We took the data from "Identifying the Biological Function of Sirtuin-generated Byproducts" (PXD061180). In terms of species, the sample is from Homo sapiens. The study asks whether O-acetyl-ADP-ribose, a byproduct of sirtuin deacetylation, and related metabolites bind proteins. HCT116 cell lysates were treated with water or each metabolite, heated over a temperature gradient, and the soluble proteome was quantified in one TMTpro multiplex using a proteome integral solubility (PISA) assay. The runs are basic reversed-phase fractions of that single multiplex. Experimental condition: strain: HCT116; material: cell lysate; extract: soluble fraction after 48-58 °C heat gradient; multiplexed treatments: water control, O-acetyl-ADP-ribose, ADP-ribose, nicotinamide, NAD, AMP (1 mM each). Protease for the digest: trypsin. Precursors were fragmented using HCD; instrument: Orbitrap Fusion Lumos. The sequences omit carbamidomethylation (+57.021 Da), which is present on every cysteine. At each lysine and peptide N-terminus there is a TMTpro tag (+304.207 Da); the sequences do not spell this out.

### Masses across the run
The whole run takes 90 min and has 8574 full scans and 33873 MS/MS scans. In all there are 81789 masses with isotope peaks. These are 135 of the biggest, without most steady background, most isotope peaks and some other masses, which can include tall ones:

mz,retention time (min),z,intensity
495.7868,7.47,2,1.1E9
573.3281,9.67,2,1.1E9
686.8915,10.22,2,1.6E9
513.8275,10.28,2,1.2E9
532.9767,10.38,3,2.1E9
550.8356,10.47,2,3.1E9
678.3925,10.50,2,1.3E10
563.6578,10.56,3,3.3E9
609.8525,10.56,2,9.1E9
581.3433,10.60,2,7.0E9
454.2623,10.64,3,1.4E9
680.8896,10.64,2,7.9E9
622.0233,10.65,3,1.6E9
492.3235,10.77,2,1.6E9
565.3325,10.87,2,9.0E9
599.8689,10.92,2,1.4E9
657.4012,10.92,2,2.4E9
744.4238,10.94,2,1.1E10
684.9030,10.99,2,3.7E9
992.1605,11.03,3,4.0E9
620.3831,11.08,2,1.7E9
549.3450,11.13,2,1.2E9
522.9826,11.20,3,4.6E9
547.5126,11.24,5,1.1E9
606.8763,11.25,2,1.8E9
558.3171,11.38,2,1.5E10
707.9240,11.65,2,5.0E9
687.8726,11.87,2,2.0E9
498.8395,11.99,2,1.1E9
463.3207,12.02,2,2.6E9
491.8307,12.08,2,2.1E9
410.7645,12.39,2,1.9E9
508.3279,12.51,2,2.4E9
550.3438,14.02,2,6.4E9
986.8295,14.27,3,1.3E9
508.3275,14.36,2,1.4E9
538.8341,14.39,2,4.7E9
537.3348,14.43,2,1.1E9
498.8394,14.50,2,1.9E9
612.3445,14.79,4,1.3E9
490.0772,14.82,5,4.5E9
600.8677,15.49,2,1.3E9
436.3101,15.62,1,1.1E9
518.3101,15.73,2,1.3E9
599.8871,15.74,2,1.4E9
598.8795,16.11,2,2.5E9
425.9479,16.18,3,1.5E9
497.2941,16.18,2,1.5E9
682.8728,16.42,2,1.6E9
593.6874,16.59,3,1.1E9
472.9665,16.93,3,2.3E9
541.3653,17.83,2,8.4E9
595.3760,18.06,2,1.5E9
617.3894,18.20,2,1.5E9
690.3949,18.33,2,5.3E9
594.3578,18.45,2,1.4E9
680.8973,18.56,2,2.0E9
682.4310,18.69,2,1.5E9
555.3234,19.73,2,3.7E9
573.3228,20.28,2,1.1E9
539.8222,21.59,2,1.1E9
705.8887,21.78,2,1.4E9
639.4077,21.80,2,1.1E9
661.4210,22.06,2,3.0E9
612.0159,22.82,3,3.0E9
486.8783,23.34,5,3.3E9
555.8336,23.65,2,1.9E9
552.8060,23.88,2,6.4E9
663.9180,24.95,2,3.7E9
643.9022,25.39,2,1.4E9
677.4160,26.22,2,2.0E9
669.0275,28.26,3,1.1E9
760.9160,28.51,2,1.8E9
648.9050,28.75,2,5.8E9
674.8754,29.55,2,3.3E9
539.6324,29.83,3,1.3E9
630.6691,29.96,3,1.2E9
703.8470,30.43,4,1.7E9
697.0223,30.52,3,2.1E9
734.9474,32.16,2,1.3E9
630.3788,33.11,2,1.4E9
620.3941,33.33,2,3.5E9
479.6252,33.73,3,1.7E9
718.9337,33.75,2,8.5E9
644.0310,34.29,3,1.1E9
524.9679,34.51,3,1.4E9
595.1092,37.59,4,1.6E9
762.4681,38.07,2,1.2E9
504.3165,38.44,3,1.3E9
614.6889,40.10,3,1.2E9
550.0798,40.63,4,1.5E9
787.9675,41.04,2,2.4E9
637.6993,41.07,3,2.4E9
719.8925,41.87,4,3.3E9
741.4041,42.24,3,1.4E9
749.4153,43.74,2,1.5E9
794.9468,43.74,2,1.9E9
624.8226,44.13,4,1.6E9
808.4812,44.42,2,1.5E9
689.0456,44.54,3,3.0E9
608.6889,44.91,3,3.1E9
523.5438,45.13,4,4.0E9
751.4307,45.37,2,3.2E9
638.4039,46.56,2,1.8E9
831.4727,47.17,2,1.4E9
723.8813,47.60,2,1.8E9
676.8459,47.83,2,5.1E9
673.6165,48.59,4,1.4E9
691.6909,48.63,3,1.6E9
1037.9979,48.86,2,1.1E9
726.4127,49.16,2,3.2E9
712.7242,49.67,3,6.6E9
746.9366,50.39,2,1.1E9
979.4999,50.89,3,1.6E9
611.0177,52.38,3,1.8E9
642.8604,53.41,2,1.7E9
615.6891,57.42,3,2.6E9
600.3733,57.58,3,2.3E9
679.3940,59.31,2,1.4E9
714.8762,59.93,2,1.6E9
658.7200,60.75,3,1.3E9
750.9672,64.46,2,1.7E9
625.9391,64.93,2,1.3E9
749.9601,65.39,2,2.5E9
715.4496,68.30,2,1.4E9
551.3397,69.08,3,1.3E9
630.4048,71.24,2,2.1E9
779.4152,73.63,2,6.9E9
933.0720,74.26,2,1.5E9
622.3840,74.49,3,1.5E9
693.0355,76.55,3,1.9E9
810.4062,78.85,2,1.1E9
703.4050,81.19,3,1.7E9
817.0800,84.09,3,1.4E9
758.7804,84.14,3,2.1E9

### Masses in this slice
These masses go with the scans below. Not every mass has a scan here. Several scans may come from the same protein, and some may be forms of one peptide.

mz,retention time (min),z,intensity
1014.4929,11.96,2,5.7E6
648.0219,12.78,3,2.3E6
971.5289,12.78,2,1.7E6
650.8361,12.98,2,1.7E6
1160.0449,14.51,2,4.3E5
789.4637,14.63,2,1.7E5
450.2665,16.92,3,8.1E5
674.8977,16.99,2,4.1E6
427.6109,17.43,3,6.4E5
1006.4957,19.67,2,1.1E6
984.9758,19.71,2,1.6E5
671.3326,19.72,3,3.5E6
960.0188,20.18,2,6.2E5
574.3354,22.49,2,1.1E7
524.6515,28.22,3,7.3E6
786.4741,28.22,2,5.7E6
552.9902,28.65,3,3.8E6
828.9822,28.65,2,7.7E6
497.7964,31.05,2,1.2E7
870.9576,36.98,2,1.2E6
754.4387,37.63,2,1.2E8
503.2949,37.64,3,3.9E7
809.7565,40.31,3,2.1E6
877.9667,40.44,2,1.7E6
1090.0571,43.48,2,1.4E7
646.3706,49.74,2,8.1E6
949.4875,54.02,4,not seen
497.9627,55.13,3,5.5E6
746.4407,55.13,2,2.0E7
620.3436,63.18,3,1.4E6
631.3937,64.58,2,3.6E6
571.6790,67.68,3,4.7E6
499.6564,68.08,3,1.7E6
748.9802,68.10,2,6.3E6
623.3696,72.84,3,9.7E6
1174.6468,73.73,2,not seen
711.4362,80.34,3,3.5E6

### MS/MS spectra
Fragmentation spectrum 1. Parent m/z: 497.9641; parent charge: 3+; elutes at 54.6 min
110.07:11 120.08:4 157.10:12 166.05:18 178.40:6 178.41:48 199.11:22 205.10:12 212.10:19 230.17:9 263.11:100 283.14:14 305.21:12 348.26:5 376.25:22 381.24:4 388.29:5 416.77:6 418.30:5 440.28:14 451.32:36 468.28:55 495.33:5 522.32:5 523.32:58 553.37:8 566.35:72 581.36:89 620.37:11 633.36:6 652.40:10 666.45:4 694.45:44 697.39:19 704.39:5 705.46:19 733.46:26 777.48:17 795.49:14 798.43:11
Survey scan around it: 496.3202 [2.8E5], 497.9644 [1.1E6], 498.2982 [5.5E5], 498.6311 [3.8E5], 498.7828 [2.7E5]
Proposed sequence: YLLTMDK, 99%
From: SUMO-activating enzyme subunit 2 (UBA2, Q9UBT2)
Peak labels:
110.07 11 none
120.08 4 none
157.10 12 none
166.05 18 none
178.40 6 none
178.41 48 none
199.11 22 none
205.10 12 none
212.10 19 none
230.17 9 none
263.11 100 none
283.14 14 none
305.21 12 tag ion
348.26 5 none
376.25 22 none
381.24 4 none
388.29 5 none
416.77 6 none
418.30 5 none
440.28 14 a1
451.32 36 y1
468.28 55 b1
495.33 5 none
522.32 5 none
523.32 58 none
553.37 8 a2
566.35 72 y2
581.36 89 b2
620.37 11 none
633.36 6 none
652.40 10 none
666.45 4 a3
694.45 44 b3
697.39 19 y3
704.39 5 none
705.46 19 none
733.46 26 none
777.48 17 b4-H2O
795.49 14 b4
798.43 11 y4

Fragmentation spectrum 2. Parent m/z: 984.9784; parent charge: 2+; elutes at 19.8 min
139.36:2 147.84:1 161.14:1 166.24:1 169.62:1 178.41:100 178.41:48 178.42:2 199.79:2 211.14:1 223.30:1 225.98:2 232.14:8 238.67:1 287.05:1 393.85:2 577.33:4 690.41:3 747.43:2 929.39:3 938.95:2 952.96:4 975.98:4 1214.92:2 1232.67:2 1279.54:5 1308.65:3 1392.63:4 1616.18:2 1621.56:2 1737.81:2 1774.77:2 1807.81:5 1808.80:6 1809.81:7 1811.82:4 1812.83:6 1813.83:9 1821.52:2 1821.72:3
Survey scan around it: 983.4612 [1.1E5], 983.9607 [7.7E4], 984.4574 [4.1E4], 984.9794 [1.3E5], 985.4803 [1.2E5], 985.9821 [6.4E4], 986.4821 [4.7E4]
Proposed sequence: GSQIGSCGTGVQWDGR, 90%
From: tRNA wybutosine-synthesizing protein 4 (LCMT2, O60294)
Peak labels:
139.36 2 none
147.84 1 none
161.14 1 none
166.24 1 none
169.62 1 none
178.41 100 none
178.41 48 none
178.42 2 none
199.79 2 none
211.14 1 none
223.30 1 none
225.98 2 none
232.14 8 y2
238.67 1 none
287.05 1 none
393.85 2 none
577.33 4 b3
690.41 3 b4
747.43 2 b5
929.39 3 none
938.95 2 none
952.96 4 none
975.98 4 prec-H2O^2
1214.92 2 none
1232.67 2 none
1279.54 5 y12
1308.65 3 b11
1392.63 4 y13
1616.18 2 none
1621.56 2 none
1737.81 2 b14
1774.77 2 none
1807.81 5 none
1808.80 6 none
1809.81 7 none
1811.82 4 none
1812.83 6 none
1813.83 9 none
1821.52 2 none
1821.72 3 none

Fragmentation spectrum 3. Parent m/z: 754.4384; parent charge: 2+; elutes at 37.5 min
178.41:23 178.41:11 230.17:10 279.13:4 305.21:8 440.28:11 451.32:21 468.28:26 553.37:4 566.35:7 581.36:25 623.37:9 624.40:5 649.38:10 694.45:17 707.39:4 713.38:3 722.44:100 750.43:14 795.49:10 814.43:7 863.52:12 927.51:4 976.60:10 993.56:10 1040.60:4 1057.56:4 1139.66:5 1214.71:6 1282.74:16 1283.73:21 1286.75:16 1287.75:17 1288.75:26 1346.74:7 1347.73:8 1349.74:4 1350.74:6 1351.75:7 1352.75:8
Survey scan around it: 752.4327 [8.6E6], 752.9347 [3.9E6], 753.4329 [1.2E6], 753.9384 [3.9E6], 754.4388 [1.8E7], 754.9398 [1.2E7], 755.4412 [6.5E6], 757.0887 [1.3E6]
Compared with scan 1, the neutral mass is about 15.99 Da heavier. The peaks in common include that scan's b1, b2, b3, b4, y1 and y2. Shifted by that mass: scan 1's y3 to 713.38, y4 to 814.43.
Proposed sequence: YLLTM[+15.9949]DK, 99%
From: SUMO-activating enzyme subunit 2 (UBA2, Q9UBT2)
Peak labels:
178.41 23 none
178.41 11 none
230.17 10 none
279.13 4 none
305.21 8 tag ion
440.28 11 a1
451.32 21 y1
468.28 26 b1
553.37 4 a2
566.35 7 y2
581.36 25 b2
623.37 9 none
624.40 5 none
649.38 10 y3-CH4SO
694.45 17 b3
707.39 4 none
713.38 3 y3
722.44 100 prec-CH4SO^2
750.43 14 y4-CH4SO
795.49 10 b4
814.43 7 y4
863.52 12 y5-CH4SO
927.51 4 y5
976.60 10 y6-CH4SO
993.56 10 b6-CH4SO
1040.60 4 y6
1057.56 4 b6
1139.66 5 none
1214.71 6 none
1282.74 16 none
1283.73 21 none
1286.75 16 none
1287.75 17 none
1288.75 26 none
1346.74 7 none
1347.73 8 none
1349.74 4 none
1350.74 6 none
1351.75 7 none
1352.75 8 none

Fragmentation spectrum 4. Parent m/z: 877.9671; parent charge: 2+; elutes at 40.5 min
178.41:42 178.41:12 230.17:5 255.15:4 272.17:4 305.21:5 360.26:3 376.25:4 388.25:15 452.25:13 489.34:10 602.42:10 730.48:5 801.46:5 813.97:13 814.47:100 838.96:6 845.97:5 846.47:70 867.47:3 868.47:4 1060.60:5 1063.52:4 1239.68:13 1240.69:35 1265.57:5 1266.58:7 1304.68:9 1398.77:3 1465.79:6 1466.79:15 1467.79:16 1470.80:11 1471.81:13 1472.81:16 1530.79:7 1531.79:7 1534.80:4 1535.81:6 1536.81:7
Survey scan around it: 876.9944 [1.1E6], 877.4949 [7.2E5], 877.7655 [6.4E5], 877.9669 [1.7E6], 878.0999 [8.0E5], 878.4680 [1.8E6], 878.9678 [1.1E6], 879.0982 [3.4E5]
Proposed sequence: M[+15.9949]PM[+15.9949]FIVNTNVPR, 60% / something else, 40%
From: Macrophage migration inhibitory factor (MIF, P14174), if the peptide is right
Peak labels:
178.41 42 none
178.41 12 none
230.17 5 none
255.15 4 y2-NH3
272.17 4 y2
305.21 5 tag ion
360.26 3 none
376.25 4 none
388.25 15 none
452.25 13 b1
489.34 10 none
602.42 10 none
730.48 5 none
801.46 5 none
813.97 13 none
814.47 100 none
838.96 6 none
845.97 5 prec-CH4SO^2
846.47 70 none
867.47 3 none
868.47 4 none
1060.60 5 none
1063.52 4 none
1239.68 13 y11-CH4SO
1240.69 35 none
1265.57 5 none
1266.58 7 none
1304.68 9 none
1398.77 3 none
1465.79 6 none
1466.79 15 none
1467.79 16 none
1470.80 11 none
1471.81 13 none
1472.81 16 none
1530.79 7 none
1531.79 7 none
1534.80 4 none
1535.81 6 none
1536.81 7 none

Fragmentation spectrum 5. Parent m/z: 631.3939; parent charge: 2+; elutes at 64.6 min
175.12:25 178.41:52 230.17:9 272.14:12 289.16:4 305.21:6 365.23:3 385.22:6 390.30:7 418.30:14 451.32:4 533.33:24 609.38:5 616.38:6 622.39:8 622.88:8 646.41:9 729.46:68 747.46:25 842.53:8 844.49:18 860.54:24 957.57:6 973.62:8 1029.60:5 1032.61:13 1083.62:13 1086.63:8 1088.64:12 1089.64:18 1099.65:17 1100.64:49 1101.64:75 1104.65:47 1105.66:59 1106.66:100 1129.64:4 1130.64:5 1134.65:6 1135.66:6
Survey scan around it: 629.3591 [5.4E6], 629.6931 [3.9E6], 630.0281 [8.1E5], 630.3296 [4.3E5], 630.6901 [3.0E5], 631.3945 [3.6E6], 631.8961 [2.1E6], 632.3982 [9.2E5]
Proposed sequence: IDLTLLNR, 99%
From: Pre-mRNA-processing-splicing factor 8 (PRPF8, Q6P2Q9)
Peak labels:
175.12 25 y1
178.41 52 none
230.17 9 none
272.14 12 y2-NH3
289.16 4 y2
305.21 6 tag ion
365.23 3 none
385.22 6 y3-NH3
390.30 7 a1
418.30 14 b1
451.32 4 none
533.33 24 b2
609.38 5 none
616.38 6 y5
622.39 8 prec-H2O^2
622.88 8 prec-NH3^2
646.41 9 b3
729.46 68 y6
747.46 25 b4
842.53 8 b5-H2O
844.49 18 y7
860.54 24 b5
957.57 6 none
973.62 8 b6
1029.60 5 none
1032.61 13 none
1083.62 13 none
1086.63 8 none
1088.64 12 none
1089.64 18 none
1099.65 17 none
1100.64 49 none
1101.64 75 none
1104.65 47 none
1105.66 59 none
1106.66 100 none
1129.64 4 none
1130.64 5 none
1134.65 6 none
1135.66 6 none

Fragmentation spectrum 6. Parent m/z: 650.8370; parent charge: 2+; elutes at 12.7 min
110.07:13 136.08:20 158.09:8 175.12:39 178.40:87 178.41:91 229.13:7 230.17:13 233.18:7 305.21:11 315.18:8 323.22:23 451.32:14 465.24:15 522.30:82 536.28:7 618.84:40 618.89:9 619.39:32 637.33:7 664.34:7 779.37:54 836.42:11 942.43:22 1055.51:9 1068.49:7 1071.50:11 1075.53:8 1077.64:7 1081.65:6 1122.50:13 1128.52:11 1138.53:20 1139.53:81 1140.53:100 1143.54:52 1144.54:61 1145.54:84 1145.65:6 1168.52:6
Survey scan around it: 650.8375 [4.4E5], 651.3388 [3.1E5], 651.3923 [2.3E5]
Proposed sequence: CAQDYLAR, 99%
From: Transforming acidic coiled-coil-containing protein 1 (TACC1, O75410)
Peak labels:
110.07 13 none
136.08 20 Y immonium
158.09 8 y1-NH3
175.12 39 y1
178.40 87 none
178.41 91 none
229.13 7 y2-NH3
230.17 13 none
233.18 7 none
305.21 11 tag ion
315.18 8 none
323.22 23 none
451.32 14 none
465.24 15 b1
522.30 82 y4
536.28 7 b2
618.84 40 none
618.89 9 none
619.39 32 none
637.33 7 y5
664.34 7 b3
779.37 54 b4
836.42 11 y7
942.43 22 b5
1055.51 9 b6
1068.49 7 none
1071.50 11 none
1075.53 8 none
1077.64 7 none
1081.65 6 none
1122.50 13 none
1128.52 11 none
1138.53 20 none
1139.53 81 none
1140.53 100 none
1143.54 52 none
1144.54 61 none
1145.54 84 none
1145.65 6 none
1168.52 6 none

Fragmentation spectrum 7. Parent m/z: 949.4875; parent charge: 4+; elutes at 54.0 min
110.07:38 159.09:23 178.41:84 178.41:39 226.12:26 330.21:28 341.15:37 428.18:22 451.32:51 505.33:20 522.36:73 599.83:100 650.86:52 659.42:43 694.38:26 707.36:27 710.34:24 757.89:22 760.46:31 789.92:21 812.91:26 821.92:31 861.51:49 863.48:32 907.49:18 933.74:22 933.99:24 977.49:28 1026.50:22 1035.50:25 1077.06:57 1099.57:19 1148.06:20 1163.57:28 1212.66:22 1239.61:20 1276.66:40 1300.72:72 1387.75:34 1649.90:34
Proposed sequence: EM[+15.9949]EPLGWIHTQPNESPQLSPQDVTTHAK, 99%
From: Pre-mRNA-processing-splicing factor 8 (PRPF8, Q6P2Q9)
Peak labels:
110.07 38 H immonium
159.09 23 W immonium
178.41 84 none
178.41 39 none
226.12 26 internal QP
330.21 28 y3^2
341.15 37 internal PNE
428.18 22 internal PNES
451.32 51 y1
505.33 20 y2-NH3
522.36 73 y2
599.83 100 none
650.86 52 y9^2
659.42 43 y3
694.38 26 y10^2
707.36 27 b9^2
710.34 24 b3
757.89 22 b10^2
760.46 31 y4
789.92 21 none
812.91 26 b11-H2O^2
821.92 31 b11^2
861.51 49 y5
863.48 32 y13^2
907.49 18 none
933.74 22 none
933.99 24 none
977.49 28 b6
1026.50 22 b15-H2O^2
1035.50 25 b15^2
1077.06 57 y17^2
1099.57 19 b7-CH4SO
1148.06 20 b17^2
1163.57 28 b7
1212.66 22 b8-CH4SO
1239.61 20 b19-NH3^2
1276.66 40 b8
1300.72 72 y9
1387.75 34 y10
1649.90 34 none

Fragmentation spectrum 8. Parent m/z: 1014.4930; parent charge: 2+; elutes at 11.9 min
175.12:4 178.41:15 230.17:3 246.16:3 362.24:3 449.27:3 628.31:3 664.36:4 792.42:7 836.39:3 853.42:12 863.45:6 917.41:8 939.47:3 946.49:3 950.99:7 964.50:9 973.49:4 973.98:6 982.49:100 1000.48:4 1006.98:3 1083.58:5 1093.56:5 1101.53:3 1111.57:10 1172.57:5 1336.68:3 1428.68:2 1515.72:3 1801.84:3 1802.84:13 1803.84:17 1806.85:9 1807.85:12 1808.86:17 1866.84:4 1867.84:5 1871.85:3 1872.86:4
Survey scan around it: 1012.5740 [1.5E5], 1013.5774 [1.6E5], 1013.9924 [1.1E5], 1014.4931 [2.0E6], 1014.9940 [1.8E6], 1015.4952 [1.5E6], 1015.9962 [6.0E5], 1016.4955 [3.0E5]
Proposed sequence: GSSGAQATFPQGPSM[+15.9949]ER, 99%
From: Kunitz-type protease inhibitor 1 (SPINT1, O43278)
Peak labels:
175.12 4 y1
178.41 15 none
230.17 3 none
246.16 3 none
362.24 3 b1
449.27 3 b2
628.31 3 y6-CH4SO
664.36 4 b5
792.42 7 b6
836.39 3 none
853.42 12 y8-CH4SO
863.45 6 b7
917.41 8 y8
939.47 3 none
946.49 3 b8-H2O
950.99 7 none
964.50 9 b8
973.49 4 none
973.98 6 none
982.49 100 prec-CH4SO^2
1000.48 4 y9-CH4SO
1006.98 3 none
1083.58 5 a9
1093.56 5 b9-H2O
1101.53 3 y10-CH4SO
1111.57 10 b9
1172.57 5 y11-CH4SO
1336.68 3 b11
1428.68 2 y14-CH4SO
1515.72 3 y15-CH4SO
1801.84 3 none
1802.84 13 none
1803.84 17 none
1806.85 9 none
1807.85 12 none
1808.86 17 none
1866.84 4 none
1867.84 5 none
1871.85 3 none
1872.86 4 none

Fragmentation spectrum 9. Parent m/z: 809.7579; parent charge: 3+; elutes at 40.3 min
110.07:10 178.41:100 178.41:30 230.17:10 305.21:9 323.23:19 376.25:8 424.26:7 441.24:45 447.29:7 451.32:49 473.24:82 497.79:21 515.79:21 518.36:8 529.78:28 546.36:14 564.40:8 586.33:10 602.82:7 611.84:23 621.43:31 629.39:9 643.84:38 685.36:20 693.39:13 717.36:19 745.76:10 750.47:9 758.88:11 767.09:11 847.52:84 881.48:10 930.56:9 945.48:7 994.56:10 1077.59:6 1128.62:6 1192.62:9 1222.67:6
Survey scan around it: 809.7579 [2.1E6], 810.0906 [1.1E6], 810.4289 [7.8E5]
Proposed sequence: AAVM[+15.9949]HDILDM[+31.9898]MPEGIK, 50% / AAVM[+15.9949]HDILDMM[+31.9898]PEGIK, 35%
From: Pre-mRNA-processing-splicing factor 8 (PRPF8, Q6P2Q9)
Peak labels for the first candidate:
110.07 10 H immonium
178.41 100 none
178.41 30 none
230.17 10 none
305.21 9 tag ion
323.23 19 none
376.25 8 b1
424.26 7 y5^2
441.24 45 none
447.29 7 b2
451.32 49 y1
473.24 82 b6^2
497.79 21 none
515.79 21 none
518.36 8 a3
529.78 28 b7^2
546.36 14 b3
564.40 8 y2
586.33 10 b8^2
602.82 7 none
611.84 23 none
621.43 31 y3
629.39 9 b4-CH4SO
643.84 38 b9^2
685.36 20 y9^2
693.39 13 b4
717.36 19 none
745.76 10 none
750.47 9 y4
758.88 11 none
767.09 11 none
847.52 84 y5
881.48 10 b6-CH4SO
930.56 9 none
945.48 7 b6
994.56 10 b7-CH4SO
1077.59 6 none
1128.62 6 none
1192.62 9 none
1222.67 6 b9-CH4SO

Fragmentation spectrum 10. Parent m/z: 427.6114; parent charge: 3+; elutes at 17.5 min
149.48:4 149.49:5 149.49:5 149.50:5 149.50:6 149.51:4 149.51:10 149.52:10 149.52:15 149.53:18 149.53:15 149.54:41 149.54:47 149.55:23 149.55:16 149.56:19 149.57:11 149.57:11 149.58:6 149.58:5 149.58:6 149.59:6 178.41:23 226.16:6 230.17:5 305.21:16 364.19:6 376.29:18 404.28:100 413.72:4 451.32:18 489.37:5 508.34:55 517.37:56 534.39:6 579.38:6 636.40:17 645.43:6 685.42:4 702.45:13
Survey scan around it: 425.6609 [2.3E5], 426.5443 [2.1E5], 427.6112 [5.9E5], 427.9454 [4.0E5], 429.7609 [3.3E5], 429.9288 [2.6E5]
Proposed sequence: VIQGAGK, 99%
From: Zinc finger and BTB domain-containing protein 7A (ZBTB7A, O95365)
Peak labels:
149.48 4 none
149.49 5 none
149.49 5 none
149.50 5 none
149.50 6 none
149.51 4 none
149.51 10 none
149.52 10 none
149.52 15 none
149.53 18 none
149.53 15 none
149.54 41 none
149.54 47 none
149.55 23 none
149.55 16 none
149.56 19 none
149.57 11 none
149.57 11 none
149.58 6 none
149.58 5 none
149.58 6 none
149.59 6 none
178.41 23 none
226.16 6 y1^2
230.17 5 none
305.21 16 tag ion
364.19 6 none
376.29 18 a1
404.28 100 b1
413.72 4 none
451.32 18 y1
489.37 5 a2
508.34 55 y2
517.37 56 b2
534.39 6 none
579.38 6 y3
636.40 17 y4
645.43 6 b3
685.42 4 b4-NH3
702.45 13 b4

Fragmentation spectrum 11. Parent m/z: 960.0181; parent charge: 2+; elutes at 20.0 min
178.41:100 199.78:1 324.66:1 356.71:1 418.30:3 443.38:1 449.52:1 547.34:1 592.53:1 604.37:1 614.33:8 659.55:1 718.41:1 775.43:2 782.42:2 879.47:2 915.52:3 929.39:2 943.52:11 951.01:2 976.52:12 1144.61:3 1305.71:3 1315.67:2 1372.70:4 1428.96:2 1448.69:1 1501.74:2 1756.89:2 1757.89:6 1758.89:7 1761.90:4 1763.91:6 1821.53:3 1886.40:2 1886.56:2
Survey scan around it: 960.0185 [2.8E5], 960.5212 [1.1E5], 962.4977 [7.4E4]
Proposed sequence: LEGGGGPAPPPAPPSTGR, 99%
From: Pygopus homolog 2 (PYGO2, Q9BRQ0)
Peak labels:
178.41 100 none
199.78 1 none
324.66 1 none
356.71 1 none
418.30 3 b1
443.38 1 none
449.52 1 none
547.34 1 b2
592.53 1 none
604.37 1 b3
614.33 8 y6
659.55 1 none
718.41 1 b5
775.43 2 b6
782.42 2 y8
879.47 2 y9
915.52 3 a8
929.39 2 none
943.52 11 b8
951.01 2 prec-H2O^2
976.52 12 y10
1144.61 3 y12
1305.71 3 b12
1315.67 2 y15
1372.70 4 y16
1428.96 2 none
1448.69 1 none
1501.74 2 y17
1756.89 2 none
1757.89 6 none
1758.89 7 none
1761.90 4 none
1763.91 6 none
1821.53 3 none
1886.40 2 none
1886.56 2 none

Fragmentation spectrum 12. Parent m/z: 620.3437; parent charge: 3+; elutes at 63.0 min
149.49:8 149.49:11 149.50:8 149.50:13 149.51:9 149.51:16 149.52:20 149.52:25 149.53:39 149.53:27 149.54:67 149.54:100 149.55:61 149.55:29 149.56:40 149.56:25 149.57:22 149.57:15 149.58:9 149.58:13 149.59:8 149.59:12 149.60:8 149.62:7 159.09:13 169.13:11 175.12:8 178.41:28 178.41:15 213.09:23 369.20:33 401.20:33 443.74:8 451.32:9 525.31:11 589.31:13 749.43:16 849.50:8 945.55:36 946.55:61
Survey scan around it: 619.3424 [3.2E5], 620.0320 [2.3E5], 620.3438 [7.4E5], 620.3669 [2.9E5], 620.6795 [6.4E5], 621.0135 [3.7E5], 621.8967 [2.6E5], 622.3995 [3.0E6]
Proposed sequence: M[+15.9949]HPDIPVSVIFGAR, 90%
From: 1-acylglycerol-3-phosphate O-acyltransferase ABHD5 (ABHD5, Q8WTS1)
Peak labels:
149.49 8 none
149.49 11 none
149.50 8 none
149.50 13 none
149.51 9 none
149.51 16 none
149.52 20 none
149.52 25 none
149.53 39 none
149.53 27 none
149.54 67 none
149.54 100 none
149.55 61 none
149.55 29 none
149.56 40 none
149.56 25 none
149.57 22 none
149.57 15 none
149.58 9 none
149.58 13 none
149.59 8 none
149.59 12 none
149.60 8 none
149.62 7 none
159.09 13 none
169.13 11 none
175.12 8 y1
178.41 28 none
178.41 15 none
213.09 23 none
369.20 33 none
401.20 33 b4^2
443.74 8 none
451.32 9 none
525.31 11 b2-CH4SO
589.31 13 b2
749.43 16 y7
849.50 8 none
945.55 36 y9
946.55 61 none

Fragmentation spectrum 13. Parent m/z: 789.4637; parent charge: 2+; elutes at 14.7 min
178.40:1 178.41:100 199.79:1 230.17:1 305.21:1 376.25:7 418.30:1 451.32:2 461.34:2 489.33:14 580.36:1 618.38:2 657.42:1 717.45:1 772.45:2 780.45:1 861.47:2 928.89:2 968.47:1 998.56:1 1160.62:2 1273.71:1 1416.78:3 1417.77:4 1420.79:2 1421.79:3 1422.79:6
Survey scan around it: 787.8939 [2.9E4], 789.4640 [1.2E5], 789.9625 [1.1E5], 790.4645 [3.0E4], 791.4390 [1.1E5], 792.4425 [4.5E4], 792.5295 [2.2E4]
Proposed sequence: LAEVGSHEK, 99%
From: Membrane-associated tyrosine- and threonine-specific cdc2-inhibitory kinase (PKMYT1, Q99640)
Peak labels:
178.40 1 none
178.41 100 none
199.79 1 none
230.17 1 none
305.21 1 tag ion
376.25 7 none
418.30 1 b1
451.32 2 y1
461.34 2 a2
489.33 14 b2
580.36 1 y2
618.38 2 b3
657.42 1 none
717.45 1 b4
772.45 2 none
780.45 1 prec-H2O^2
861.47 2 y5
928.89 2 none
968.47 1 none
998.56 1 b7
1160.62 2 y8
1273.71 1 none
1416.78 3 none
1417.77 4 none
1420.79 2 none
1421.79 3 none
1422.79 6 none

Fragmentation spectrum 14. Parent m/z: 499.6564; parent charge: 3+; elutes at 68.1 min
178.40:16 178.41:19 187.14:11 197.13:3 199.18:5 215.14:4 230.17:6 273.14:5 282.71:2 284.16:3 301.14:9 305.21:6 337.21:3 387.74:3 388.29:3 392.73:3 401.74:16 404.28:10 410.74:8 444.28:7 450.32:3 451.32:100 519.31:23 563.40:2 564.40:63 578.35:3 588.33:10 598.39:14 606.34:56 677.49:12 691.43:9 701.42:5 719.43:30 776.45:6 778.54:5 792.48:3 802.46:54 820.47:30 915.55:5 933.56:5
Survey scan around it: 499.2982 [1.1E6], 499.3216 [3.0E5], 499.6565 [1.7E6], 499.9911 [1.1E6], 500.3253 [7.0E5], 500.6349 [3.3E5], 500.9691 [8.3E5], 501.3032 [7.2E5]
Proposed sequence: VDSLTLLK, 99%
From: Histone-lysine N-methyltransferase SETD2 (SETD2, Q9BYW2)
Peak labels:
178.40 16 none
178.41 19 none
187.14 11 internal LT-CO
197.13 3 internal LT-H2O
199.18 5 none
215.14 4 internal LT
230.17 6 none
273.14 5 none
282.71 2 y2^2
284.16 3 none
301.14 9 none
305.21 6 tag ion
337.21 3 none
387.74 3 none
388.29 3 none
392.73 3 none
401.74 16 none
404.28 10 b1
410.74 8 none
444.28 7 none
450.32 3 none
451.32 100 y1
519.31 23 b2
563.40 2 none
564.40 63 y2
578.35 3 a3
588.33 10 b3-H2O
598.39 14 none
606.34 56 b3
677.49 12 y3
691.43 9 a4
701.42 5 b4-H2O
719.43 30 b4
776.45 6 none
778.54 5 y4
792.48 3 a5
802.46 54 b5-H2O
820.47 30 b5
915.55 5 b6-H2O
933.56 5 b6

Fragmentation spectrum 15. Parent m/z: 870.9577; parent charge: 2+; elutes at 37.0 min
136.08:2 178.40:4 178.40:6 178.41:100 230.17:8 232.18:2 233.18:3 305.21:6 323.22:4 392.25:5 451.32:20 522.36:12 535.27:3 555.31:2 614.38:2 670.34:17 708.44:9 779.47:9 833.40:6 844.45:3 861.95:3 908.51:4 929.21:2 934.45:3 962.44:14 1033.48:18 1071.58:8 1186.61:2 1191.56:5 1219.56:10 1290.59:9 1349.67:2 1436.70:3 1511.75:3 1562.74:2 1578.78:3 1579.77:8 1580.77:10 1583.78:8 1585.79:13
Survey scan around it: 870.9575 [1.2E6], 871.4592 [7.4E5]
Proposed sequence: SYDYEAWAK, 99%
From: RNA polymerase II-associated protein 3 (RPAP3, Q9H6T3)
Peak labels:
136.08 2 Y immonium
178.40 4 none
178.40 6 none
178.41 100 none
230.17 8 none
232.18 2 none
233.18 3 none
305.21 6 tag ion
323.22 4 none
392.25 5 b1
451.32 20 y1
522.36 12 y2
535.27 3 none
555.31 2 b2
614.38 2 none
670.34 17 b3
708.44 9 y3
779.47 9 y4
833.40 6 b4
844.45 3 none
861.95 3 prec-H2O^2
908.51 4 y5
929.21 2 none
934.45 3 a5
962.44 14 b5
1033.48 18 b6
1071.58 8 y6
1186.61 2 y7
1191.56 5 a7
1219.56 10 b7
1290.59 9 b8
1349.67 2 y8
1436.70 3 none
1511.75 3 none
1562.74 2 none
1578.78 3 none
1579.77 8 none
1580.77 10 none
1583.78 8 none
1585.79 13 none

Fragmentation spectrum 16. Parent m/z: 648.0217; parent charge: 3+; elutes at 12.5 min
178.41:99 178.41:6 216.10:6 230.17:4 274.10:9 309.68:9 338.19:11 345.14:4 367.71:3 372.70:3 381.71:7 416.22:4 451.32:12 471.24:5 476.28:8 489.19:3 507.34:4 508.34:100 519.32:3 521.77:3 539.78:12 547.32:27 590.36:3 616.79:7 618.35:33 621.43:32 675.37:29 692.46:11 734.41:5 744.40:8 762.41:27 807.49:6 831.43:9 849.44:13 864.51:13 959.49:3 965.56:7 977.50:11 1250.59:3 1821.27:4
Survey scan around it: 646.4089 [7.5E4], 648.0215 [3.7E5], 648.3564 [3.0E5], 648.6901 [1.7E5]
Proposed sequence: GNAAGSSQTGDALGK, 99%
From: Transcription factor 12 (TCF12, Q99081)
Peak labels:
178.41 99 none
178.41 6 none
216.10 6 internal SQ
230.17 4 none
274.10 9 internal TGD
309.68 9 none
338.19 11 none
345.14 4 internal TGDA
367.71 3 none
372.70 3 none
381.71 7 none
416.22 4 none
451.32 12 y1
471.24 5 none
476.28 8 b2
489.19 3 none
507.34 4 none
508.34 100 y2
519.32 3 a3
521.77 3 none
539.78 12 none
547.32 27 b3
590.36 3 a4
616.79 7 none
618.35 33 b4
621.43 32 y3
675.37 29 b5
692.46 11 y4
734.41 5 a6
744.40 8 b6-H2O
762.41 27 b6
807.49 6 y5
831.43 9 b7-H2O
849.44 13 b7
864.51 13 y6
959.49 3 b8-H2O
965.56 7 y7
977.50 11 b8
1250.59 3 b11
1821.27 4 none

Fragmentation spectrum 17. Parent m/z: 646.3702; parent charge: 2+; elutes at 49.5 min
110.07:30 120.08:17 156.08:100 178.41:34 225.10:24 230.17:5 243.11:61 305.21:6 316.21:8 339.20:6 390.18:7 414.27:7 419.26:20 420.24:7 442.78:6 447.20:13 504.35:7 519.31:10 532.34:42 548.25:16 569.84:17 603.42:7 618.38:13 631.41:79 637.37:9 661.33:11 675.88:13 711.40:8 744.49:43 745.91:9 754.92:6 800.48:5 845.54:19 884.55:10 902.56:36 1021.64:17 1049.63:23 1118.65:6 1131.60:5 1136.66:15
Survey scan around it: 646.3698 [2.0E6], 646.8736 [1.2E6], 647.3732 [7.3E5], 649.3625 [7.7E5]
Proposed sequence: NLVLTGFSH, 99%
From: SUMO-activating enzyme subunit 2 (UBA2, Q9UBT2)
Peak labels:
110.07 30 H immonium
120.08 17 F immonium
156.08 100 y1
178.41 34 none
225.10 24 y2-H2O
230.17 5 none
243.11 61 y2
305.21 6 tag ion
316.21 8 none
339.20 6 none
390.18 7 y3
414.27 7 none
419.26 20 b1
420.24 7 none
442.78 6 none
447.20 13 y4
504.35 7 a2
519.31 10 none
532.34 42 b2
548.25 16 y5
569.84 17 none
603.42 7 a3
618.38 13 none
631.41 79 b3
637.37 9 prec-H2O^2
661.33 11 y6
675.88 13 none
711.40 8 none
744.49 43 b4
745.91 9 none
754.92 6 none
800.48 5 none
845.54 19 b5
884.55 10 b6-H2O
902.56 36 b6
1021.64 17 a7
1049.63 23 b7
1118.65 6 b8-H2O
1131.60 5 none
1136.66 15 b8

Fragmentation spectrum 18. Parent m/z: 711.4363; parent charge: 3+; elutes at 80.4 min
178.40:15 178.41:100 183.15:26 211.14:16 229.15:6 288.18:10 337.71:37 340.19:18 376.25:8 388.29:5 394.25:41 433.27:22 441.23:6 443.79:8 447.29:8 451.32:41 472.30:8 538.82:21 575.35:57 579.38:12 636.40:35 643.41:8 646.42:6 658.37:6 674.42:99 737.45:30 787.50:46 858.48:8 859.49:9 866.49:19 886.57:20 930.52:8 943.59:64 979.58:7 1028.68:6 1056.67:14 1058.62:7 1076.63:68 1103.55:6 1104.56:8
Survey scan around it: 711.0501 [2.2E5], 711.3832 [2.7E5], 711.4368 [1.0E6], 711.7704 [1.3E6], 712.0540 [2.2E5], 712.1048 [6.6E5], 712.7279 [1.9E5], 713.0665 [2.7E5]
Proposed sequence: AAQVLVGIPLETGQK, 99%
From: COP9 signalosome complex subunit 4 (COPS4, Q9BT78)
Peak labels:
178.40 15 none
178.41 100 none
183.15 26 internal IP-CO
211.14 16 internal IP
229.15 6 none
288.18 10 none
337.71 37 none
340.19 18 internal PLE
376.25 8 b1
388.29 5 none
394.25 41 none
433.27 22 none
441.23 6 internal PLET
443.79 8 none
447.29 8 b2
451.32 41 y1
472.30 8 none
538.82 21 y7^2
575.35 57 b3
579.38 12 y2
636.40 35 y3
643.41 8 none
646.42 6 a4
658.37 6 none
674.42 99 b4
737.45 30 y4
787.50 46 b5
858.48 8 none
859.49 9 none
866.49 19 y5
886.57 20 b6
930.52 8 none
943.59 64 b7
979.58 7 y6
1028.68 6 a8
1056.67 14 b8
1058.62 7 y7-H2O
1076.63 68 y7
1103.55 6 none
1104.56 8 none

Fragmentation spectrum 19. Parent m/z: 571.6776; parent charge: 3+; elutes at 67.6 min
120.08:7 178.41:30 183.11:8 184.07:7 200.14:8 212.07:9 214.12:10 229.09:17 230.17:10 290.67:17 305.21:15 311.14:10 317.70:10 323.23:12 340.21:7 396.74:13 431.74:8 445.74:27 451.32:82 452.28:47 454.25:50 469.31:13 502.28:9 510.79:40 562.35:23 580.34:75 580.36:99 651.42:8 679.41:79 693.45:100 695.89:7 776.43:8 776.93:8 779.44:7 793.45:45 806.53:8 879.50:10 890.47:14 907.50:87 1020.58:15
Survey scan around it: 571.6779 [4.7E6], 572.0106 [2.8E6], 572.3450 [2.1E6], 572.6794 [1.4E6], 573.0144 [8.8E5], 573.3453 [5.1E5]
Proposed sequence: FQVNNLLEK, 99%
From: COP9 signalosome complex subunit 4 (COPS4, Q9BT78)
Peak labels:
120.08 7 F immonium
178.41 30 none
183.11 8 none
184.07 7 none
200.14 8 none
212.07 9 none
214.12 10 internal VN
229.09 17 internal NN
230.17 10 none
290.67 17 none
305.21 15 tag ion
311.14 10 none
317.70 10 none
323.23 12 none
340.21 7 none
396.74 13 none
431.74 8 none
445.74 27 none
451.32 82 y1
452.28 47 b1
454.25 50 none
469.31 13 none
502.28 9 none
510.79 40 none
562.35 23 y2-H2O
580.34 75 b2
580.36 99 y2
651.42 8 a3
679.41 79 b3
693.45 100 y3
695.89 7 none
776.43 8 b4-NH3
776.93 8 none
779.44 7 none
793.45 45 b4
806.53 8 y4
879.50 10 a5
890.47 14 b5-NH3
907.50 87 b5
1020.58 15 b6

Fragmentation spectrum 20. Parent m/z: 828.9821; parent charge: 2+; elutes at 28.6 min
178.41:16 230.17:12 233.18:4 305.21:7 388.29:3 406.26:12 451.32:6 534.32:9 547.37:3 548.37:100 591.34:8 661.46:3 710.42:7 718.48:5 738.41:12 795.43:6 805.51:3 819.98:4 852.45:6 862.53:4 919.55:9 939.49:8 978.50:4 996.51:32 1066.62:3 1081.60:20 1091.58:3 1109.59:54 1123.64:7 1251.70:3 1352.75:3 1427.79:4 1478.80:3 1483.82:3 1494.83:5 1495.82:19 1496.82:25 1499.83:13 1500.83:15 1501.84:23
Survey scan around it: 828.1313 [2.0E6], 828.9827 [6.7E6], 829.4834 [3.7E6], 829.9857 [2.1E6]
Proposed sequence: TQGFGGSGIPK, 99%
From: Kunitz-type protease inhibitor 1 (SPINT1, O43278)
Peak labels:
178.41 16 none
230.17 12 none
233.18 4 none
305.21 7 tag ion
388.29 3 none
406.26 12 b1
451.32 6 y1
534.32 9 b2
547.37 3 none
548.37 100 y2
591.34 8 b3
661.46 3 y3
710.42 7 a4
718.48 5 y4
738.41 12 b4
795.43 6 b5
805.51 3 y5
819.98 4 prec-H2O^2
852.45 6 b6
862.53 4 y6
919.55 9 y7
939.49 8 b7
978.50 4 b8-H2O
996.51 32 b8
1066.62 3 y8
1081.60 20 a9
1091.58 3 b9-H2O
1109.59 54 b9
1123.64 7 y9
1251.70 3 y10
1352.75 3 none
1427.79 4 none
1478.80 3 none
1483.82 3 none
1494.83 5 none
1495.82 19 none
1496.82 25 none
1499.83 13 none
1500.83 15 none
1501.84 23 none

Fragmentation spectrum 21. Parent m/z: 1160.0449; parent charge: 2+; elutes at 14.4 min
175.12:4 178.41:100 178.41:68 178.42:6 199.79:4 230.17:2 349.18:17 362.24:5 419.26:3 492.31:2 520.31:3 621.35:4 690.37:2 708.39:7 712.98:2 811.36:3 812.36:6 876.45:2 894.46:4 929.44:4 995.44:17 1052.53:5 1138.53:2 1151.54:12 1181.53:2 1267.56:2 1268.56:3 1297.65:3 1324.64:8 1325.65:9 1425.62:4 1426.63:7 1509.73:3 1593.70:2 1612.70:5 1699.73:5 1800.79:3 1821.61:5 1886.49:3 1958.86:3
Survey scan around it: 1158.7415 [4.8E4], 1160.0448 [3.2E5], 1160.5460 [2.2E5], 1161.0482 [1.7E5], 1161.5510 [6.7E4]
Proposed sequence: GGTTSWGTSGQPSPSYDSSR, 99%
From: Transcription factor 12 (TCF12, Q99081)
Peak labels:
175.12 4 y1
178.41 100 none
178.41 68 none
178.42 6 none
199.79 4 none
230.17 2 none
349.18 17 y3
362.24 5 b1
419.26 3 b2
492.31 2 a3
520.31 3 b3
621.35 4 b4
690.37 2 b5-H2O
708.39 7 b5
712.98 2 none
811.36 3 y7
812.36 6 none
876.45 2 b6-H2O
894.46 4 b6
929.44 4 none
995.44 17 y9
1052.53 5 b8
1138.53 2 none
1151.54 12 prec-NH3^2
1181.53 2 none
1267.56 2 y12
1268.56 3 y12 M+1
1297.65 3 none
1324.64 8 b11
1325.65 9 b11 M+1
1425.62 4 y14
1426.63 7 y14 M+1
1509.73 3 none
1593.70 2 y15-H2O
1612.70 5 none
1699.73 5 none
1800.79 3 none
1821.61 5 none
1886.49 3 none
1958.86 3 none

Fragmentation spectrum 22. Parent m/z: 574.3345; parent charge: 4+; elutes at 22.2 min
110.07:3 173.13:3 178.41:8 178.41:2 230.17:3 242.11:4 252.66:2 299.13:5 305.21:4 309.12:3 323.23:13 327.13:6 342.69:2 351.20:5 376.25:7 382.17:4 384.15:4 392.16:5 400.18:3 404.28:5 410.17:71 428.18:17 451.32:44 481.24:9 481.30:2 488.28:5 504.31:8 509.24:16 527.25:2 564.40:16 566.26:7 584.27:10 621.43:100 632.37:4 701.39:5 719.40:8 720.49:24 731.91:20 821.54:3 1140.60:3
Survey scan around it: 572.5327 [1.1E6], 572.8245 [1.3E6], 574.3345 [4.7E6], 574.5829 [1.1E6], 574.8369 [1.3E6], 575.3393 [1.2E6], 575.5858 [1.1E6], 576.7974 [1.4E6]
Proposed sequence: no peptide assigned

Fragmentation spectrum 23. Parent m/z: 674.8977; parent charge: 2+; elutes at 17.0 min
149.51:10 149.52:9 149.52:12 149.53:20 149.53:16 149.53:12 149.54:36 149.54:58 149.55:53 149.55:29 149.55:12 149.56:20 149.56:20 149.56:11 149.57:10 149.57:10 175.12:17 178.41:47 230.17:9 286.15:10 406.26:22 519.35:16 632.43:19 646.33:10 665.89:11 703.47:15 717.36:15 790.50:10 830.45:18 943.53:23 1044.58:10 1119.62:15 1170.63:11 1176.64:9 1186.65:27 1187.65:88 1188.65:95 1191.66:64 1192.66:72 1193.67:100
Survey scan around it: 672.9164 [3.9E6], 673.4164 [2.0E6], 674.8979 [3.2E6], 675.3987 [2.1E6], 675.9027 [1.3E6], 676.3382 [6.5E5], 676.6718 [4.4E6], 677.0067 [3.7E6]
Proposed sequence: TILASAGQQR, 99%
From: COP9 signalosome complex subunit 4 (COPS4, Q9BT78)
Peak labels:
149.51 10 none
149.52 9 none
149.52 12 none
149.53 20 none
149.53 16 none
149.53 12 none
149.54 36 none
149.54 58 none
149.55 53 none
149.55 29 none
149.55 12 none
149.56 20 none
149.56 20 none
149.56 11 none
149.57 10 none
149.57 10 none
175.12 17 y1
178.41 47 none
230.17 9 none
286.15 10 y2-NH3
406.26 22 b1
519.35 16 b2
632.43 19 b3
646.33 10 y6
665.89 11 prec-H2O^2
703.47 15 b4
717.36 15 y7
790.50 10 b5
830.45 18 y8
943.53 23 y9
1044.58 10 none
1119.62 15 none
1170.63 11 none
1176.64 9 none
1186.65 27 none
1187.65 88 none
1188.65 95 none
1191.66 64 none
1192.66 72 none
1193.67 100 none

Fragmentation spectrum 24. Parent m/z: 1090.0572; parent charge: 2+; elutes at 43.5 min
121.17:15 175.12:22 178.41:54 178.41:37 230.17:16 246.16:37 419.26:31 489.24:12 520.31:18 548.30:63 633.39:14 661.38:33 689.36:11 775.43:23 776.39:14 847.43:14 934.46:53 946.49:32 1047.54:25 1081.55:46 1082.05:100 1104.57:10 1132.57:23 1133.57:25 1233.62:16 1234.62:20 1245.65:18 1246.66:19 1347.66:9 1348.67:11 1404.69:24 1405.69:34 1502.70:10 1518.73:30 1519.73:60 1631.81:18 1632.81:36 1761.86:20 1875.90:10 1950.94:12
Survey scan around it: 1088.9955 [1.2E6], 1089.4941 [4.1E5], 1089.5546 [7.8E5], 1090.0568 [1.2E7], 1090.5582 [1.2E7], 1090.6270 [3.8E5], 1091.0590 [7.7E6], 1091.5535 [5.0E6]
Proposed sequence: NEINGNWISASSINEAR, 99%
From: Programmed cell death protein 4 (PDCD4, Q53EL6)
Peak labels:
121.17 15 none
175.12 22 y1
178.41 54 none
178.41 37 none
230.17 16 none
246.16 37 y2
419.26 31 b1
489.24 12 y4
520.31 18 a2
548.30 63 b2
633.39 14 a3
661.38 33 b3
689.36 11 y6
775.43 23 b4
776.39 14 y7
847.43 14 y8
934.46 53 y9
946.49 32 b6
1047.54 25 y10
1081.55 46 prec-NH3^2
1082.05 100 prec-NH3^2 M+1
1104.57 10 a7
1132.57 23 b7
1133.57 25 b7 M+1
1233.62 16 y11
1234.62 20 y11 M+1
1245.65 18 b8
1246.66 19 b8 M+1
1347.66 9 y12
1348.67 11 y12 M+1
1404.69 24 y13
1405.69 34 y13 M+1
1502.70 10 none
1518.73 30 y14
1519.73 60 none
1631.81 18 y15
1632.81 36 none
1761.86 20 none
1875.90 10 none
1950.94 12 none

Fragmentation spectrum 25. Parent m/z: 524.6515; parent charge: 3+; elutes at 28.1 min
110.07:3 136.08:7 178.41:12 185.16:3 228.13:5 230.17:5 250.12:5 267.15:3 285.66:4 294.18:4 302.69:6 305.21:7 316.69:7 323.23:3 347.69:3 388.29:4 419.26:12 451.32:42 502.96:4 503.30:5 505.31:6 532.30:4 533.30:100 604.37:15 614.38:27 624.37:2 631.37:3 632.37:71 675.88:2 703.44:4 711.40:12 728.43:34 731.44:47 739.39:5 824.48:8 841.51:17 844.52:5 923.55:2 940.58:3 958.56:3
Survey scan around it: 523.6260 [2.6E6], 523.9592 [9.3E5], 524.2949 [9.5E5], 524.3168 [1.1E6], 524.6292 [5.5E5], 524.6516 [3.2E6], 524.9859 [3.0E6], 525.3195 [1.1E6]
Proposed sequence: NNVVINYK, 99%
From: Pre-mRNA-processing-splicing factor 8 (PRPF8, Q6P2Q9)
Peak labels:
110.07 3 none
136.08 7 Y immonium
178.41 12 none
185.16 3 none
228.13 5 internal IN
230.17 5 none
250.12 5 none
267.15 3 none
285.66 4 none
294.18 4 none
302.69 6 none
305.21 7 tag ion
316.69 7 none
323.23 3 none
347.69 3 none
388.29 4 none
419.26 12 b1
451.32 42 y1
502.96 4 none
503.30 5 none
505.31 6 a2
532.30 4 none
533.30 100 b2
604.37 15 a3
614.38 27 y2
624.37 2 none
631.37 3 none
632.37 71 b3
675.88 2 none
703.44 4 a4
711.40 12 y3-NH3
728.43 34 y3
731.44 47 b4
739.39 5 none
824.48 8 y4-NH3
841.51 17 y4
844.52 5 b5
923.55 2 y5-NH3
940.58 3 y5
958.56 3 b6

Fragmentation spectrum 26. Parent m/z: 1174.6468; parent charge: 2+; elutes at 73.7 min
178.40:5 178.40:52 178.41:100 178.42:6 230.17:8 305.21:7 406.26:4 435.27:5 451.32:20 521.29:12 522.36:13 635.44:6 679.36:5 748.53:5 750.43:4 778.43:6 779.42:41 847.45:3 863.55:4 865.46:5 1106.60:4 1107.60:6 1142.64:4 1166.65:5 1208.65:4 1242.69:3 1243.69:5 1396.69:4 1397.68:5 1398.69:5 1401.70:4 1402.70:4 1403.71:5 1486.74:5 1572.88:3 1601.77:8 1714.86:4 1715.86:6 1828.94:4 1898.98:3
Proposed sequence: TDTGVSLQTYDDLLAK, 99%
From: Growth/differentiation factor 15 (GDF15, Q99988)
Peak labels:
178.40 5 none
178.40 52 none
178.41 100 none
178.42 6 none
230.17 8 none
305.21 7 tag ion
406.26 4 b1
435.27 5 none
451.32 20 y1
521.29 12 b2
522.36 13 y2
635.44 6 y3
679.36 5 b4
748.53 5 y4
750.43 4 a5
778.43 6 b5
779.42 41 none
847.45 3 b6-H2O
863.55 4 y5
865.46 5 b6
1106.60 4 b8
1107.60 6 none
1142.64 4 none
1166.65 5 none
1208.65 4 none
1242.69 3 y8
1243.69 5 none
1396.69 4 none
1397.68 5 none
1398.69 5 none
1401.70 4 none
1402.70 4 none
1403.71 5 none
1486.74 5 none
1572.88 3 none
1601.77 8 none
1714.86 4 none
1715.86 6 none
1828.94 4 none
1898.98 3 none

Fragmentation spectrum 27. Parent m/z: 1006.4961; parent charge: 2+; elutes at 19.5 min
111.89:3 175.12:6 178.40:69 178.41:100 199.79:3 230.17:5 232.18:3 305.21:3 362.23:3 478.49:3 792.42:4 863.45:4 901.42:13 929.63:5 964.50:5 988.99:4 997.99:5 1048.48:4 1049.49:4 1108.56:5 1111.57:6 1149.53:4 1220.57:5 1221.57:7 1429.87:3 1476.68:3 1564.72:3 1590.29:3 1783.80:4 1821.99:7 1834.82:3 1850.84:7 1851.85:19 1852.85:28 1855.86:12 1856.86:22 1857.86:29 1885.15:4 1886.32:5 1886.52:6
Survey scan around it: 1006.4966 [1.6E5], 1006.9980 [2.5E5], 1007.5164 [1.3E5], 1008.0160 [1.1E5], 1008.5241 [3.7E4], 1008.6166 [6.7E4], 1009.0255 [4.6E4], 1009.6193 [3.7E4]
Compared with scan 8, this peptide measures about 15.99 Da lighter. Recurring here: that scan's b1, b6, b7, b8, b9 and y1. Shifted by that mass: scan 8's y8 to 901.42.
Proposed sequence: GSSGAQATFPQGPSMER, 90%
From: Kunitz-type protease inhibitor 1 (SPINT1, O43278)
Peak labels:
111.89 3 none
175.12 6 y1
178.40 69 none
178.41 100 none
199.79 3 none
230.17 5 none
232.18 3 none
305.21 3 tag ion
362.23 3 b1
478.49 3 none
792.42 4 b6
863.45 4 b7
901.42 13 y8
929.63 5 none
964.50 5 b8
988.99 4 none
997.99 5 none
1048.48 4 y9
1049.49 4 y9 M+1
1108.56 5 none
1111.57 6 b9
1149.53 4 y10
1220.57 5 y11
1221.57 7 none
1429.87 3 none
1476.68 3 y14
1564.72 3 none
1590.29 3 none
1783.80 4 none
1821.99 7 none
1834.82 3 none
1850.84 7 none
1851.85 19 none
1852.85 28 none
1855.86 12 none
1856.86 22 none
1857.86 29 none
1885.15 4 none
1886.32 5 none
1886.52 6 none

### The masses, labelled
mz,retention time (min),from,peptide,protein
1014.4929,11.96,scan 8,GSSGAQATFPQGPSM[+15.9949]ER,SPINT1
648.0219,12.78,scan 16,GNAAGSSQTGDALGK,TCF12
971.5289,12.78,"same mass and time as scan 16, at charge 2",GNAAGSSQTGDALGK,TCF12
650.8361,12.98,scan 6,CAQDYLAR,TACC1
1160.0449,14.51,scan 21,GGTTSWGTSGQPSPSYDSSR,TCF12
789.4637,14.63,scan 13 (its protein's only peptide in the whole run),LAEVGSHEK,PKMYT1 (rests on one peptide)
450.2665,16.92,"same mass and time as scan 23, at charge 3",TILASAGQQR,COPS4
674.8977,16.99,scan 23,TILASAGQQR,COPS4
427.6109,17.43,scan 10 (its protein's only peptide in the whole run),VIQGAGK,ZBTB7A (rests on one peptide)
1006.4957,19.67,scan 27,GSSGAQATFPQGPSMER,SPINT1
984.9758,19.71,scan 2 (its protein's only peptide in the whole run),GSQIGSCGTGVQWDGR,LCMT2 (rests on one peptide)
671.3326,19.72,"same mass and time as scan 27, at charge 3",GSSGAQATFPQGPSMER,SPINT1
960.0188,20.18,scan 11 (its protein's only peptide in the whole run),LEGGGGPAPPPAPPSTGR,PYGO2 (rests on one peptide)
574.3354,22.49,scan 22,unlabelled,-
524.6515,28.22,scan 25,NNVVINYK,PRPF8
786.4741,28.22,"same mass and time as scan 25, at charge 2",NNVVINYK,PRPF8
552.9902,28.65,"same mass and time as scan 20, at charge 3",TQGFGGSGIPK,SPINT1
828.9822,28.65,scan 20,TQGFGGSGIPK,SPINT1
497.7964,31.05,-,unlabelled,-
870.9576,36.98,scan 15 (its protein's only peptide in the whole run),SYDYEAWAK,RPAP3 (rests on one peptide)
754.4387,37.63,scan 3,YLLTM[+15.9949]DK,UBA2
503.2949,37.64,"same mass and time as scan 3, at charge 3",YLLTM[+15.9949]DK,UBA2
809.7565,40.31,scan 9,AAVM[+15.9949]HDILDM[+31.9898]MPEGIK (site uncertain),PRPF8
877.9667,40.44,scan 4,M[+15.9949]PM[+15.9949]FIVNTNVPR (uncertain),"MIF, if the peptide is right"
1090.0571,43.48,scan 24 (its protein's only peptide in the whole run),NEINGNWISASSINEAR,PDCD4 (rests on one peptide)
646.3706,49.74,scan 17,NLVLTGFSH,UBA2
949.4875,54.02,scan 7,EM[+15.9949]EPLGWIHTQPNESPQLSPQDVTTHAK,PRPF8
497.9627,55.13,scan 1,YLLTMDK,UBA2
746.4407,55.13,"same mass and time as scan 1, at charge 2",YLLTMDK,UBA2
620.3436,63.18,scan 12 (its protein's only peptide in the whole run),M[+15.9949]HPDIPVSVIFGAR,ABHD5 (rests on one peptide)
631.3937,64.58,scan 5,IDLTLLNR,PRPF8
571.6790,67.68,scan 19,FQVNNLLEK,COPS4
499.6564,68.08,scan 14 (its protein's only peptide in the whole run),VDSLTLLK,SETD2 (rests on one peptide)
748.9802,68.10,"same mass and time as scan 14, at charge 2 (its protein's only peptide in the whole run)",VDSLTLLK,SETD2 (rests on one peptide)
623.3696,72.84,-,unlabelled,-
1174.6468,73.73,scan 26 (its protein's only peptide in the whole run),TDTGVSLQTYDDLLAK,GDF15 (rests on one peptide)
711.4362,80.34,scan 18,AAQVLVGIPLETGQK,COPS4

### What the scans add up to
- Scans 1, 3 and 17: 2 peptides of SUMO-activating enzyme subunit 2 (UBA2, Q9UBT2). These scans cover residues 35-43 and 265-271 of its 640 residues.
- Scans 5, 7, 9 and 25: 4 peptides of Pre-mRNA-processing-splicing factor 8 (PRPF8, Q6P2Q9). These scans cover residues 687-702, 988-995, 1013-1020 and 2171-2198 of its 2335 residues.
- Scans 8, 20 and 27: 2 peptides of Kunitz-type protease inhibitor 1 (SPINT1, O43278). These scans cover residues 154-164 and 310-326 of its 529 residues.
- Scans 16 and 21: 2 peptides of Transcription factor 12 (TCF12, Q99081). These scans cover residues 55-74 and 327-341 of its 682 residues.
- Scans 18, 19 and 23: 3 peptides of COP9 signalosome complex subunit 4 (COPS4, Q9BT78). These scans cover residues 123-137, 233-242 and 379-387 of its 406 residues.